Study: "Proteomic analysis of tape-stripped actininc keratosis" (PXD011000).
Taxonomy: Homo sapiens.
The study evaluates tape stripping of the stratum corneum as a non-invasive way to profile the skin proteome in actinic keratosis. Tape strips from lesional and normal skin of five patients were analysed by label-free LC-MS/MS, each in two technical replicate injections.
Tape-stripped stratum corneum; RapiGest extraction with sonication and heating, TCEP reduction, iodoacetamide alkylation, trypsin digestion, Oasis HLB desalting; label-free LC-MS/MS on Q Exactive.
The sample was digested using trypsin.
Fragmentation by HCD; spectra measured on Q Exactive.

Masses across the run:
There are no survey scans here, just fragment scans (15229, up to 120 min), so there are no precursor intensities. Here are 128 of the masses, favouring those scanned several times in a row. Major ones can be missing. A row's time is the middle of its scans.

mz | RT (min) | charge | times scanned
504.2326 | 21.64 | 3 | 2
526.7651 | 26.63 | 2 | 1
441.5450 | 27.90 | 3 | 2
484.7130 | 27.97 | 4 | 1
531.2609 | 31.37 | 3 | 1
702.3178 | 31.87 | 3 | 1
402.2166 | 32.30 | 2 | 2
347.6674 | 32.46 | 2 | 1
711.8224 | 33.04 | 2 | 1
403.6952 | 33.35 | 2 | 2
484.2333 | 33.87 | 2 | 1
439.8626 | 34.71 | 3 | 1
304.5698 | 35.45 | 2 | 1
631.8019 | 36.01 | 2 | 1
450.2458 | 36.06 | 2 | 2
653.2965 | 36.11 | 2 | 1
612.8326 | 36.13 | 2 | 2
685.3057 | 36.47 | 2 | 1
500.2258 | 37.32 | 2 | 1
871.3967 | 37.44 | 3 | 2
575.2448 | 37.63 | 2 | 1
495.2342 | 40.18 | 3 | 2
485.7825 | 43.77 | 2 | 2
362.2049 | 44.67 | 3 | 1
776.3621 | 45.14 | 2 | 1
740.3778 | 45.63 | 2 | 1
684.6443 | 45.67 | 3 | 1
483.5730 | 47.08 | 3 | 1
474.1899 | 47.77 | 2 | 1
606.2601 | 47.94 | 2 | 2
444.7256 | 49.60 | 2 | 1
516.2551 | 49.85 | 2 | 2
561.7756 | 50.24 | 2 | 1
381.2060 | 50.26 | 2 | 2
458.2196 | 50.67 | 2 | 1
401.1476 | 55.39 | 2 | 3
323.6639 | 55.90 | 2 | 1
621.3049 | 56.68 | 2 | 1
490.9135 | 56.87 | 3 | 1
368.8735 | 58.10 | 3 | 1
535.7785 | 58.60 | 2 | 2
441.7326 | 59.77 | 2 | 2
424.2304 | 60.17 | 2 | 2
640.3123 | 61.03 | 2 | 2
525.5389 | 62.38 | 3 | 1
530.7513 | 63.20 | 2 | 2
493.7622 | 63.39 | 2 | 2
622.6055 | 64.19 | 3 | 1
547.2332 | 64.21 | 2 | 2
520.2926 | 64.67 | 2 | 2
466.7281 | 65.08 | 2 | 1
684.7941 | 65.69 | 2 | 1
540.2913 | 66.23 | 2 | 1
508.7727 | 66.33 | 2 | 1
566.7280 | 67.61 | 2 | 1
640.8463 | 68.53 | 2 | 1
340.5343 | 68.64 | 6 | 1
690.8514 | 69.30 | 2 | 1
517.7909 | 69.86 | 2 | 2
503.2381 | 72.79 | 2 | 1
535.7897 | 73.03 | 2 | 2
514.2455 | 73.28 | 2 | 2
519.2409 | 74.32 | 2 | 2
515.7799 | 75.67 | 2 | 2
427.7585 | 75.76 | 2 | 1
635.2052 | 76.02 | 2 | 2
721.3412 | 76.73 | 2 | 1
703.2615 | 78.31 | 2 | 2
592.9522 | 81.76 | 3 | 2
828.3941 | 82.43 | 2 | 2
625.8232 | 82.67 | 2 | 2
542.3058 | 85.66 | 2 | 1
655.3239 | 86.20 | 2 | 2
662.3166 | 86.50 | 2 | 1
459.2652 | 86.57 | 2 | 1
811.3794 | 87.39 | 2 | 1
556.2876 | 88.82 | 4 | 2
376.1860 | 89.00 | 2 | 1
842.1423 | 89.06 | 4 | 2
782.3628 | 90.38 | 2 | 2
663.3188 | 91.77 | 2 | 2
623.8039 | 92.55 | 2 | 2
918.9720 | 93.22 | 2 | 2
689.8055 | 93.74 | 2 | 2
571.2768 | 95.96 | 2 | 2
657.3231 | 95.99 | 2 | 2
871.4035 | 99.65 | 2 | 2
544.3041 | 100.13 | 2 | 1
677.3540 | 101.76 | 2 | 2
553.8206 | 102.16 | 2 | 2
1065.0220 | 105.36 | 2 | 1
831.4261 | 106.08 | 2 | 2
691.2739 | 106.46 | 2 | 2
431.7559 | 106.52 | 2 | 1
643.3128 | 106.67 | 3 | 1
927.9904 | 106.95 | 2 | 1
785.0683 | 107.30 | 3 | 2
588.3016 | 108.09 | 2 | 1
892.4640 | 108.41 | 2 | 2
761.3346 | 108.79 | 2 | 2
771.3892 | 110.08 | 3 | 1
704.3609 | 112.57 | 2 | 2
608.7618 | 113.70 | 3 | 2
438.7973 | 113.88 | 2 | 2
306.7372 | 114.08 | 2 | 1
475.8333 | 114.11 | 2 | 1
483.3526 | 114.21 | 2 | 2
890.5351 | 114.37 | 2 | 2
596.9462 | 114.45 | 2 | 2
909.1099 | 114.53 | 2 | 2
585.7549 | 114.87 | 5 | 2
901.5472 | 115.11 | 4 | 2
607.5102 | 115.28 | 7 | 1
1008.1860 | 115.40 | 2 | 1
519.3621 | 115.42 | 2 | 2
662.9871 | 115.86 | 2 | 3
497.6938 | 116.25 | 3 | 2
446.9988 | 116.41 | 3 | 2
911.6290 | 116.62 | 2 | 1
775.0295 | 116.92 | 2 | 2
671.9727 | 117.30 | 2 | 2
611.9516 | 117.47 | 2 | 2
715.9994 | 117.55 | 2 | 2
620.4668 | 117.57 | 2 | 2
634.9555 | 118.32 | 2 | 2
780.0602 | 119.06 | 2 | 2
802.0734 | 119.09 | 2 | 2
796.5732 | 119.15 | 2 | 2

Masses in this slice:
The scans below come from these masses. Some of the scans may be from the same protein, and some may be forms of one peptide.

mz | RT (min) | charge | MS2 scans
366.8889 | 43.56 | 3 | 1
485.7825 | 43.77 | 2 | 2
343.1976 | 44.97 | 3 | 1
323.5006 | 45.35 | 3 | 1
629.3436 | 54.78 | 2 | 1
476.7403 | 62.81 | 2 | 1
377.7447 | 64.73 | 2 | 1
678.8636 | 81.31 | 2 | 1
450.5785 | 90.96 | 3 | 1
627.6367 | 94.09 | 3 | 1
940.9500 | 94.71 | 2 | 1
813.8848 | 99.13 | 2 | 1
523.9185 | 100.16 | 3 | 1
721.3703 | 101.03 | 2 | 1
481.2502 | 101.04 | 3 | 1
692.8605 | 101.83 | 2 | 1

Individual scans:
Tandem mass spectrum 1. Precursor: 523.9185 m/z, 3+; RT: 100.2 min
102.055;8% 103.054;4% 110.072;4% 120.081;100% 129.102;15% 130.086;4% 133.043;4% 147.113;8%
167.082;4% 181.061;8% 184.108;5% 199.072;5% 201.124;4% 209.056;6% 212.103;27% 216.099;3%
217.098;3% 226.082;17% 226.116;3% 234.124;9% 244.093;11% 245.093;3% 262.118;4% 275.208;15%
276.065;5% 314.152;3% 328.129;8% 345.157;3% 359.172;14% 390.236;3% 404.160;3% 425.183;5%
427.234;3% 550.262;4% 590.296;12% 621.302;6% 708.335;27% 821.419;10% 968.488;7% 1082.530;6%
Hits:
  ENFPNFLSAC[Carbamidomethyl]DKK | 99%
Annotated peaks: 102.055 [a1], 120.081 [immonium F], 129.102 [y1-H2O], 130.086 [y1-NH3], 133.043 [immonium C(cam)], 147.113 [y1], 184.108 [internal-PN-CO], 201.124 [internal-LS], 212.103 [internal-PN], 216.099 [a2], 226.082 [b2-H2O], 234.124 [internal-NF-CO], 244.093 [b2], 245.093 [b2 13C], 262.118 [internal-NF], 275.208 [y2], 276.065 [internal-C[Carbamidomethyl]D], 359.172 [internal-NFP], 390.236 [y3], 404.160 [internal-C[Carbamidomethyl]DK], 550.262 [y4], 590.296 [y10(2+)], 621.302 [y5], 708.335 [y6], 821.419 [y7], 968.488 [y8], 1082.530 [y9]

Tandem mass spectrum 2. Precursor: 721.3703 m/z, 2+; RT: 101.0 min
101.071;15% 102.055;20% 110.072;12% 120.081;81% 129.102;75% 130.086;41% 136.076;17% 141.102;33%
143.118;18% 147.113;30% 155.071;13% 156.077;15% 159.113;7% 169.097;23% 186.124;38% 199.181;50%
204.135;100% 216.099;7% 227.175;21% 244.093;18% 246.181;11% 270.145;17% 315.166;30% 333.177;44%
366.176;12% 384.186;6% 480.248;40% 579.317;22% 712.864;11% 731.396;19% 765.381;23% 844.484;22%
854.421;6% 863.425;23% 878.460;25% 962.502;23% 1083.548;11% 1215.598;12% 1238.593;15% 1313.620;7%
Hits:
  KGTNYLADVFE[Carbamidomethyl]K | 75%
Annotated peaks: 120.081 [immonium F], 129.102 [y1-H2O], 130.086 [y1-NH3], 136.076 [immonium Y], 147.113 [y1], 169.097 [b2-NH3], 186.124 [b2], 216.099 [internal-TN], 270.145 [b3-NH3], 315.166 [y2-H2O], 333.177 [y2], 384.186 [b4-NH3], 480.248 [y3], 579.317 [y4], 712.864 [precursor-NH3(2+)], 765.381 [y6], 863.425 [b8], 878.460 [y7], 962.502 [b9], 1238.593 [y10-H2O], 1313.620 [y11]

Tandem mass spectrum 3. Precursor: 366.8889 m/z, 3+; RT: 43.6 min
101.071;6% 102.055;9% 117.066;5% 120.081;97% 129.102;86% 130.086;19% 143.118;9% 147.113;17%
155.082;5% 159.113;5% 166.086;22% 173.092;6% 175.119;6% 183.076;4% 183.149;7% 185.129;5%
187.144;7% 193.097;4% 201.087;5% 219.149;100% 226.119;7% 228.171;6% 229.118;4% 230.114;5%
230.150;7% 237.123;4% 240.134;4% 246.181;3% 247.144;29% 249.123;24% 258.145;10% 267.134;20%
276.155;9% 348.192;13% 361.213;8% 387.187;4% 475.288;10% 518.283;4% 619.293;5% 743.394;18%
Hits:
  KVKPQLEEK | 99%
Annotated peaks: 101.071 [immonium Q], 102.055 [immonium E], 129.102 [y1-H2O], 130.086 [y1-NH3], 147.113 [y1], 228.171 [b2], 258.145 [y2-H2O], 276.155 [y2], 361.213 [precursor-NH3(3+)], 387.187 [y3-H2O], 518.283 [y4], 743.394 [y6]

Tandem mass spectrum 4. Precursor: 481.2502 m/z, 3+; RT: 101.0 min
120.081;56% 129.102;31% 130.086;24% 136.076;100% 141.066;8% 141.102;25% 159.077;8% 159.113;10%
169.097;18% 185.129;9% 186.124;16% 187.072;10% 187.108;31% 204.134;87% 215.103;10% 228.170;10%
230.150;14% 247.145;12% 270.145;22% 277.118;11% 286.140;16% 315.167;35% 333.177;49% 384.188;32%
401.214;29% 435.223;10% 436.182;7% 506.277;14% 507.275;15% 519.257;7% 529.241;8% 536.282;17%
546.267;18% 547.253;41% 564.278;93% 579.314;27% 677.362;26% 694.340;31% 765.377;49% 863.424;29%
Hits:
  KGTNYLADVFEK[Carbamidomethyl] | 55%
  KGTNYLADVFE[Carbamidomethyl]K | 20%
Annotated peaks, assuming the first: 120.081 [immonium F], 136.076 [immonium Y], 141.066 [internal-GT-H2O], 159.077 [internal-GT], 169.097 [b2-NH3], 185.129 [internal-LA], 186.124 [b2], 187.072 [internal-AD], 187.108 [y1-NH3], 204.134 [y1], 215.103 [internal-DV], 247.145 [internal-VF], 270.145 [b3-NH3], 277.118 [internal-FE], 286.140 [internal-ADV], 315.167 [y2-H2O], 333.177 [y2], 384.188 [b4-NH3], 401.214 [b4], 436.182 [internal-GTNY], 536.282 [a5], 546.267 [b5-H2O], 547.253 [b5-NH3], 564.278 [b5], 579.314 [y4], 677.362 [b6], 694.340 [y5], 765.377 [y6], 863.424 [b8]

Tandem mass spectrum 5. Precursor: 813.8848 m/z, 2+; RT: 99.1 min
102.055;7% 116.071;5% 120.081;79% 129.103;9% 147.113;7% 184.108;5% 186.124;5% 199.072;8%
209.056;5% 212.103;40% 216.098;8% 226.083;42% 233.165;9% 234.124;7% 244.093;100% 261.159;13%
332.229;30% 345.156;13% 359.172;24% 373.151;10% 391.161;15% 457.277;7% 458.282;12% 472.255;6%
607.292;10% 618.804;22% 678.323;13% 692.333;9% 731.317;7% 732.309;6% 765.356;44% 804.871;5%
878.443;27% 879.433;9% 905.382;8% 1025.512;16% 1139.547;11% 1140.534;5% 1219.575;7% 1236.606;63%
Compared with scan 1, this peptide measures about 57.02 Da heavier. The peaks in common include that scan's b2 and y1. Moved by the same mass: scan 1's y2 to 332.229, y4 to 607.292, y5 to 678.323, y6 to 765.356, y7 to 878.443.
Hits:
  ENFPNFLSAC[Carbamidomethyl]DK[Carbamidomethyl]K | 75%
Annotated peaks: 102.055 [a1], 120.081 [immonium F], 129.103 [y1-H2O], 147.113 [y1], 184.108 [internal-PN-CO], 212.103 [internal-PN], 216.098 [a2], 226.083 [b2-H2O], 233.165 [internal-FL-CO], 244.093 [b2], 261.159 [internal-FL], 332.229 [y2], 359.172 [internal-NFP], 373.151 [b3-H2O], 391.161 [b3], 472.255 [internal-PNFL], 607.292 [y4], 618.804 [y10(2+)], 678.323 [y5], 731.317 [b6-H2O], 765.356 [y6], 804.871 [precursor-H2O(2+)], 878.443 [y7], 1025.512 [y8], 1139.547 [y9], 1219.575 [y10-NH3], 1236.606 [y10]

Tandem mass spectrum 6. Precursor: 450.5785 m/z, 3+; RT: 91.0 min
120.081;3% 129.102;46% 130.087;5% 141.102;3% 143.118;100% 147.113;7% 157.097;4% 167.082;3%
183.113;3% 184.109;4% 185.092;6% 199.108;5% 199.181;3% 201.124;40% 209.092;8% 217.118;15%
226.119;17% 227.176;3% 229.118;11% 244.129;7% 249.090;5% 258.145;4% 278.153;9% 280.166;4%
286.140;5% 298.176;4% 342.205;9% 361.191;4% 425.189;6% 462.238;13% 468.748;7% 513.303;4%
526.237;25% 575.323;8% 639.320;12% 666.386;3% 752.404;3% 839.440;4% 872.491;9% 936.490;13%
Hits:
  [Carbamyl]-IEKPSLLTM[Oxidation]MK | 80%
  [Carbamyl]-IEKPSLLTMM[Oxidation]K | 5%
Annotated peaks, assuming the first: 129.102 [a1], 130.087 [y1-NH3], 147.113 [y1], 157.097 [b1], 199.108 [b3-NH3(2+)], 258.145 [a2], 278.153 [y2], 280.166 [internal-PSL-H2O], 286.140 [b2], 298.176 [internal-PSL], 361.191 [y3-CH4SO], 425.189 [y3], 462.238 [y4-CH4SO], 468.748 [y8(2+)], 526.237 [y4], 575.323 [y5-CH4SO], 639.320 [y5], 752.404 [y6], 839.440 [y7], 872.491 [y8-CH4SO], 936.490 [y8]

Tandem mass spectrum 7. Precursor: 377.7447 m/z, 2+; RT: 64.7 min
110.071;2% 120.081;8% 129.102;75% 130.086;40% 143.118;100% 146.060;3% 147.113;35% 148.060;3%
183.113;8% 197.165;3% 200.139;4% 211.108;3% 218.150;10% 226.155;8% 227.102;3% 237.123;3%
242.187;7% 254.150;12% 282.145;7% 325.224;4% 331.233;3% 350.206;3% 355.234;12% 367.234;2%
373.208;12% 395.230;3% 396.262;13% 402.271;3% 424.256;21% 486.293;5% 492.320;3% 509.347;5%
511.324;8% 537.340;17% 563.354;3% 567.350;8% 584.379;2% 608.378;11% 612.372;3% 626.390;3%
Hits: no confident match

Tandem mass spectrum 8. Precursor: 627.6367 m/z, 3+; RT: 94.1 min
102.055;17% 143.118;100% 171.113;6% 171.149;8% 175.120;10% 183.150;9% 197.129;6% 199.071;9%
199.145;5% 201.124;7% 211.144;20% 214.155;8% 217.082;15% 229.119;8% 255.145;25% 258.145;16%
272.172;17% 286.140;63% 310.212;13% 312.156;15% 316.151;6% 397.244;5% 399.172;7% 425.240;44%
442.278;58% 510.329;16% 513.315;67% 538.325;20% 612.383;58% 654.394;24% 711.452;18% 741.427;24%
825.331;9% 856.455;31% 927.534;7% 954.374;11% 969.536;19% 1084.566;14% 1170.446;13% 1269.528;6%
Hits:
  GQDH[Carbamidomethyl]C[Carbamidomethyl]GIESEVVAGIPR | 35%
  [Carbamidomethyl]-GQDHC[Carbamidomethyl]GIESEVVAGIPR | 35%
Annotated peaks, assuming the first: 102.055 [immonium E], 175.120 [y1], 255.145 [y2-NH3], 272.172 [y2], 316.151 [internal-SEV], 442.278 [y4], 513.315 [y5], 612.383 [y6], 711.452 [y7], 825.331 [b7], 927.534 [y9], 954.374 [b8], 1170.446 [b10], 1269.528 [b11]

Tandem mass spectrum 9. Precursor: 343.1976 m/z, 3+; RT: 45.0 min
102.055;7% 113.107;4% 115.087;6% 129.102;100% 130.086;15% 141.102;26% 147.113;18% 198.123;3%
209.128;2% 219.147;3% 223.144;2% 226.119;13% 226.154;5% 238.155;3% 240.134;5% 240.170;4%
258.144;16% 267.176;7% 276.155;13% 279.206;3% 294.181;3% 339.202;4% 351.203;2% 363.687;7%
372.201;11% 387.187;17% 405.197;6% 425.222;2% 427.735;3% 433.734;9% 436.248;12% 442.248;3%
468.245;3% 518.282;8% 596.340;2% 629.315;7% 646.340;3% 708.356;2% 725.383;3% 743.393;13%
Relative to scan 3, this peptide measures about 71.07 Da lighter. Recurring here: that scan's y1, y2, y4 and y6.
Hits:
  [Carbamidomethyl]-VKPQLEEK | 90%
Annotated peaks: 102.055 [immonium E], 129.102 [a1], 130.086 [y1-NH3], 147.113 [y1], 198.123 [internal-PQ-CO], 226.119 [internal-PQ], 226.154 [internal-KP], 258.144 [y2-H2O], 276.155 [y2], 339.202 [internal-PQL], 363.687 [y6-NH3(2+)], 372.201 [y6(2+)], 387.187 [y3-H2O], 405.197 [y3], 427.735 [y7-NH3(2+)], 436.248 [y7(2+)], 468.245 [internal-PQLE], 518.282 [y4], 629.315 [y5-NH3], 646.340 [y5], 725.383 [y6-H2O], 743.393 [y6]

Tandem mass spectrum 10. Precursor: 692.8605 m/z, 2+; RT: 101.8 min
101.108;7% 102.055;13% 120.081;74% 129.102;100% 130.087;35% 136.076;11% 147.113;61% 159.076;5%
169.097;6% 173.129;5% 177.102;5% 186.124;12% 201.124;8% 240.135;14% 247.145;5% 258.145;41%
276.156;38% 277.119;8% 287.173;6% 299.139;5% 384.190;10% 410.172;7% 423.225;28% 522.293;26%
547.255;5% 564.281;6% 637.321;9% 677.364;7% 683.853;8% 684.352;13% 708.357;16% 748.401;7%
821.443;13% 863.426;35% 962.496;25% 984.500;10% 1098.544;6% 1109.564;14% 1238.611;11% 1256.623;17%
Hits:
  KGTNYLADVFEK | 99%
Annotated peaks: 101.108 [a1], 102.055 [immonium E], 120.081 [immonium F], 129.102 [y1-H2O], 130.087 [y1-NH3], 136.076 [immonium Y], 147.113 [y1], 159.076 [internal-GT], 169.097 [b2-NH3], 186.124 [b2], 247.145 [internal-VF], 258.145 [y2-H2O], 276.156 [y2], 277.119 [internal-FE], 287.173 [b3], 384.190 [b4-NH3], 423.225 [y3], 522.293 [y4], 547.255 [b5-NH3], 564.281 [b5], 637.321 [y5], 677.364 [b6], 683.853 [precursor-H2O(2+)], 684.352 [precursor-NH3(2+)], 708.357 [y6], 748.401 [b7], 821.443 [y7], 863.426 [b8], 962.496 [b9], 984.500 [y8], 1098.544 [y9], 1109.564 [b10], 1238.611 [b11], 1256.623 [y11]

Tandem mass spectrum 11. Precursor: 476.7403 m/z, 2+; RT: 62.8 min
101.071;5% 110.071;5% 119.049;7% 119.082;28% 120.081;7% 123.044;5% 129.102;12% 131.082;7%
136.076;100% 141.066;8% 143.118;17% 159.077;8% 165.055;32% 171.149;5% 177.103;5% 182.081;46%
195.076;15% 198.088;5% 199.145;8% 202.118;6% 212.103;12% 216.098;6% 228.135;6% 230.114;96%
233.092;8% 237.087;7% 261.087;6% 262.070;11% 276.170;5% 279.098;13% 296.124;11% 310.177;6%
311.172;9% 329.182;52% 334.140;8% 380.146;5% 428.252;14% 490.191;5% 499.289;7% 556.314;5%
Hits:
  TQVVAGTNY | 99%
Annotated peaks: 101.071 [immonium Q], 131.082 [internal-GT-CO], 136.076 [immonium Y], 141.066 [internal-GT-H2O], 159.077 [internal-GT], 171.149 [internal-VV-CO], 182.081 [y1], 198.088 [internal-TN-H2O], 199.145 [internal-VV], 202.118 [a2], 212.103 [b2-H2O], 216.098 [internal-TN], 228.135 [internal-QV], 230.114 [b2], 279.098 [y2-NH3], 296.124 [y2], 311.172 [b3-H2O], 329.182 [b3], 380.146 [y3-NH3], 428.252 [b4], 499.289 [b5], 556.314 [b6]

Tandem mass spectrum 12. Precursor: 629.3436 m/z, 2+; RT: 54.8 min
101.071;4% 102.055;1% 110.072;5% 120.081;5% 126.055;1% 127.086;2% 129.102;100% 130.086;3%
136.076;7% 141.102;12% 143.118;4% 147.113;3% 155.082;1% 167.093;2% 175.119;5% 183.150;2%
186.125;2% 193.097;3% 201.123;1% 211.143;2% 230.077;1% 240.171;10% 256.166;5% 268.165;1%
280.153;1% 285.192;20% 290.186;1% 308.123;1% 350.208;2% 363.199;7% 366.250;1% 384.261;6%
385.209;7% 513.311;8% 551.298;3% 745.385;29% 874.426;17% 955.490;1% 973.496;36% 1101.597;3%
Hits:
  [Carbamidomethyl]-VKVEPAVDTSR | 70%
Annotated peaks: 102.055 [immonium E], 129.102 [a1], 175.119 [y1], 268.165 [b2-NH3], 285.192 [b2], 363.199 [y3], 366.250 [b3-H2O], 384.261 [b3], 551.298 [y10(2+)], 745.385 [y7], 874.426 [y8], 955.490 [y9-H2O], 973.496 [y9], 1101.597 [y10]

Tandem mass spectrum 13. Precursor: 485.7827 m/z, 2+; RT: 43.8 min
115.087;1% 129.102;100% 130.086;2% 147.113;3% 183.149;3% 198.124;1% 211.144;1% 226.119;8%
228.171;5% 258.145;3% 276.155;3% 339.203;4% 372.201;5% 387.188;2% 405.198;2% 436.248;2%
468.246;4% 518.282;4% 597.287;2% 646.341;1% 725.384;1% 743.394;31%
Compared with scan 9, the neutral mass is about 57.02 Da lighter. Shared peaks include scan 9's y1, y2, y3, y4, y5, y6, y6(2+) and y7(2+).
Hits:
  VKPQLEEK | 99%
Annotated peaks: 129.102 [y1-H2O], 130.086 [y1-NH3], 147.113 [y1], 211.144 [b2-NH3], 228.171 [b2], 258.145 [y2-H2O], 276.155 [y2], 339.203 [b6-H2O(2+)], 372.201 [y6(2+)], 387.188 [y3-H2O], 405.198 [y3], 436.248 [y7(2+)], 468.246 [internal-PQLE], 518.282 [y4], 597.287 [internal-PQLEE], 646.341 [y5], 725.384 [y6-H2O], 743.394 [y6]

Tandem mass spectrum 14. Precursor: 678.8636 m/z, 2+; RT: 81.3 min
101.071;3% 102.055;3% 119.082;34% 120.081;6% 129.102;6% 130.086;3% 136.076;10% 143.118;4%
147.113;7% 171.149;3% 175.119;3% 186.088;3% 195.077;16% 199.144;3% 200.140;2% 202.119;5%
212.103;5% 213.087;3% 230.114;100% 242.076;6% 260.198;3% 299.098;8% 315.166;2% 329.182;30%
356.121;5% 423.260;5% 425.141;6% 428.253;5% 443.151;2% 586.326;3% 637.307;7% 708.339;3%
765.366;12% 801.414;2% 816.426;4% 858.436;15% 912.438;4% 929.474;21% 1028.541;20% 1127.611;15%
Compared with scan 11, the neutral mass is about 404.25 Da heavier. The peaks in common include that scan's b2, b3 and b4. Shifted by that mass: scan 11's y1 to 586.326 (y4 here).
Hits:
  TQVVAGTNYYIK | 99%
Annotated peaks: 101.071 [immonium Q], 129.102 [y1-H2O], 130.086 [y1-NH3], 136.076 [immonium Y], 147.113 [y1], 171.149 [internal-VV-CO], 199.144 [internal-VV], 202.119 [a2], 212.103 [b2-H2O], 213.087 [b2-NH3], 230.114 [b2], 260.198 [y2], 329.182 [b3], 423.260 [y3], 428.253 [b4], 586.326 [y4], 801.414 [y6], 858.436 [y7], 929.474 [y8], 1028.541 [y9], 1127.611 [y10]

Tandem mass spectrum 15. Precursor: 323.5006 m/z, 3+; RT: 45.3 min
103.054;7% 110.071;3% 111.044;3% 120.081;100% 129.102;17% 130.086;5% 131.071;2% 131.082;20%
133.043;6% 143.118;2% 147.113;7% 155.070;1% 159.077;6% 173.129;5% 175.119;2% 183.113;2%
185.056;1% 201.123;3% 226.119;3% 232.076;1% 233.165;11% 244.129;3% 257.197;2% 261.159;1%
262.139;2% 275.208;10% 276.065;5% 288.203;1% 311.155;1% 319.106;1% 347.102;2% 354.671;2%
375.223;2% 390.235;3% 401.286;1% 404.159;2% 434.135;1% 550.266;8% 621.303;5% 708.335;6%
Against scan 1, this peptide measures about 601.25 Da lighter. The peaks in common include that scan's y1, y2, y3, y4, y5 and y6.
Hits:
  FLSAC[Carbamidomethyl]DKK | 99%
Annotated peaks: 120.081 [immonium F], 129.102 [y1-H2O], 130.086 [y1-NH3], 131.082 [internal-SA-CO], 133.043 [immonium C(cam)], 147.113 [y1], 159.077 [internal-SA], 173.129 [internal-LS-CO], 183.113 [internal-LS-H2O], 201.123 [internal-LS], 232.076 [internal-AC[Carbamidomethyl]], 233.165 [a2], 244.129 [internal-DK], 257.197 [y2-H2O], 261.159 [b2], 275.208 [y2], 276.065 [internal-C[Carbamidomethyl]D], 311.155 [y5(2+)], 319.106 [internal-SAC[Carbamidomethyl]], 347.102 [internal-AC[Carbamidomethyl]D], 354.671 [y6(2+)], 390.235 [y3], 404.159 [internal-C[Carbamidomethyl]DK], 434.135 [internal-SAC[Carbamidomethyl]D], 550.266 [y4], 621.303 [y5], 708.335 [y6]

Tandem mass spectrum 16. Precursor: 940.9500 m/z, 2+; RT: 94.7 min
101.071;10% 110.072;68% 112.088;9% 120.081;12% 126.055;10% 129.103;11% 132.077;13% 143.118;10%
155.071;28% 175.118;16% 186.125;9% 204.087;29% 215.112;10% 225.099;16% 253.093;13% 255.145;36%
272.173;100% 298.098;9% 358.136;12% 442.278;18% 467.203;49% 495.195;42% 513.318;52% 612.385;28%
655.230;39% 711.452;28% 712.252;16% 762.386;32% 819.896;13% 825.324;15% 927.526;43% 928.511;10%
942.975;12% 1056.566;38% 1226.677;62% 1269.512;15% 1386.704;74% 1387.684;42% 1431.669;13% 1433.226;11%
Hits:
  [Carbamidomethyl]-GQDHC[Carbamidomethyl]GIESEVVAGIPR | 70%
Annotated peaks: 101.071 [immonium Q], 110.072 [immonium H], 112.088 [immonium R-NH3], 175.118 [y1], 215.112 [a2], 225.099 [b2-H2O], 253.093 [internal-DH], 255.145 [y2-NH3], 272.173 [y2], 298.098 [internal-HC[Carbamidomethyl]], 358.136 [b3], 442.278 [y4], 467.203 [a4], 495.195 [b4], 513.318 [y5], 612.385 [y6], 655.230 [b5], 711.452 [y7], 712.252 [b6], 762.386 [y14(2+)], 819.896 [y15(2+)], 825.324 [b7], 927.526 [y9], 1056.566 [y10], 1226.677 [y12], 1269.512 [b11], 1386.704 [y13]

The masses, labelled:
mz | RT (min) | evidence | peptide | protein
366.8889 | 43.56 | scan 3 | KVKPQLEEK | CSTA
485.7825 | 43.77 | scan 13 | VKPQLEEK | CSTA
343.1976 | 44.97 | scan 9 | [Carbamidomethyl]-VKPQLEEK | CSTA
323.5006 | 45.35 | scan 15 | FLSAC[Carbamidomethyl]DKK | S100A7 (or a close relative)
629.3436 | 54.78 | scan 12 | [Carbamidomethyl]-VKVEPAVDTSR (uncertain) | FLNB, if the peptide is right
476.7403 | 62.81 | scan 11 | TQVVAGTNY | CSTA
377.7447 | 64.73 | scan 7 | unassigned | -
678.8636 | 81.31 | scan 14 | TQVVAGTNYYIK | CSTA
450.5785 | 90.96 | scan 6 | [Carbamyl]-IEKPSLLTM[Oxidation]MK (site uncertain) | S100A7 (or a close relative)
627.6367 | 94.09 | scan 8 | GQDH[Carbamidomethyl]C[Carbamidomethyl]GIESEVVAGIPR (only a guess) | CTSB, if the peptide is right
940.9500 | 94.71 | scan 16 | [Carbamidomethyl]-GQDHC[Carbamidomethyl]GIESEVVAGIPR (uncertain) | CTSB, if the peptide is right
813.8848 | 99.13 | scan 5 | ENFPNFLSAC[Carbamidomethyl]DK[Carbamidomethyl]K (uncertain) | S100A7 (or a close relative), if the peptide is right
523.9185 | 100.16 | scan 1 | ENFPNFLSAC[Carbamidomethyl]DKK | S100A7 (or a close relative)
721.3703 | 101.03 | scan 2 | KGTNYLADVFE[Carbamidomethyl]K (uncertain) | S100A7, if the peptide is right
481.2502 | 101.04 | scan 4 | KGTNYLADVFEK[Carbamidomethyl] (uncertain) | S100A7, if the peptide is right
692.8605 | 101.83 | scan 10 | KGTNYLADVFEK | S100A7

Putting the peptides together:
- Scans 1, 6, 10 and 15: 4 peptides of Protein S100-A7 (S100A7, P31151). These scans cover residues 27-61 of its 101 residues. 3 of the peptides could also come from a close relative. Scans 2, 4 and 5 may belong here too.
- Scans 3, 9, 11, 13 and 14: 4 peptides of Cystatin-A (CSTA, P01040). These scans cover residues 22-30 and 45-56 of its 98 residues.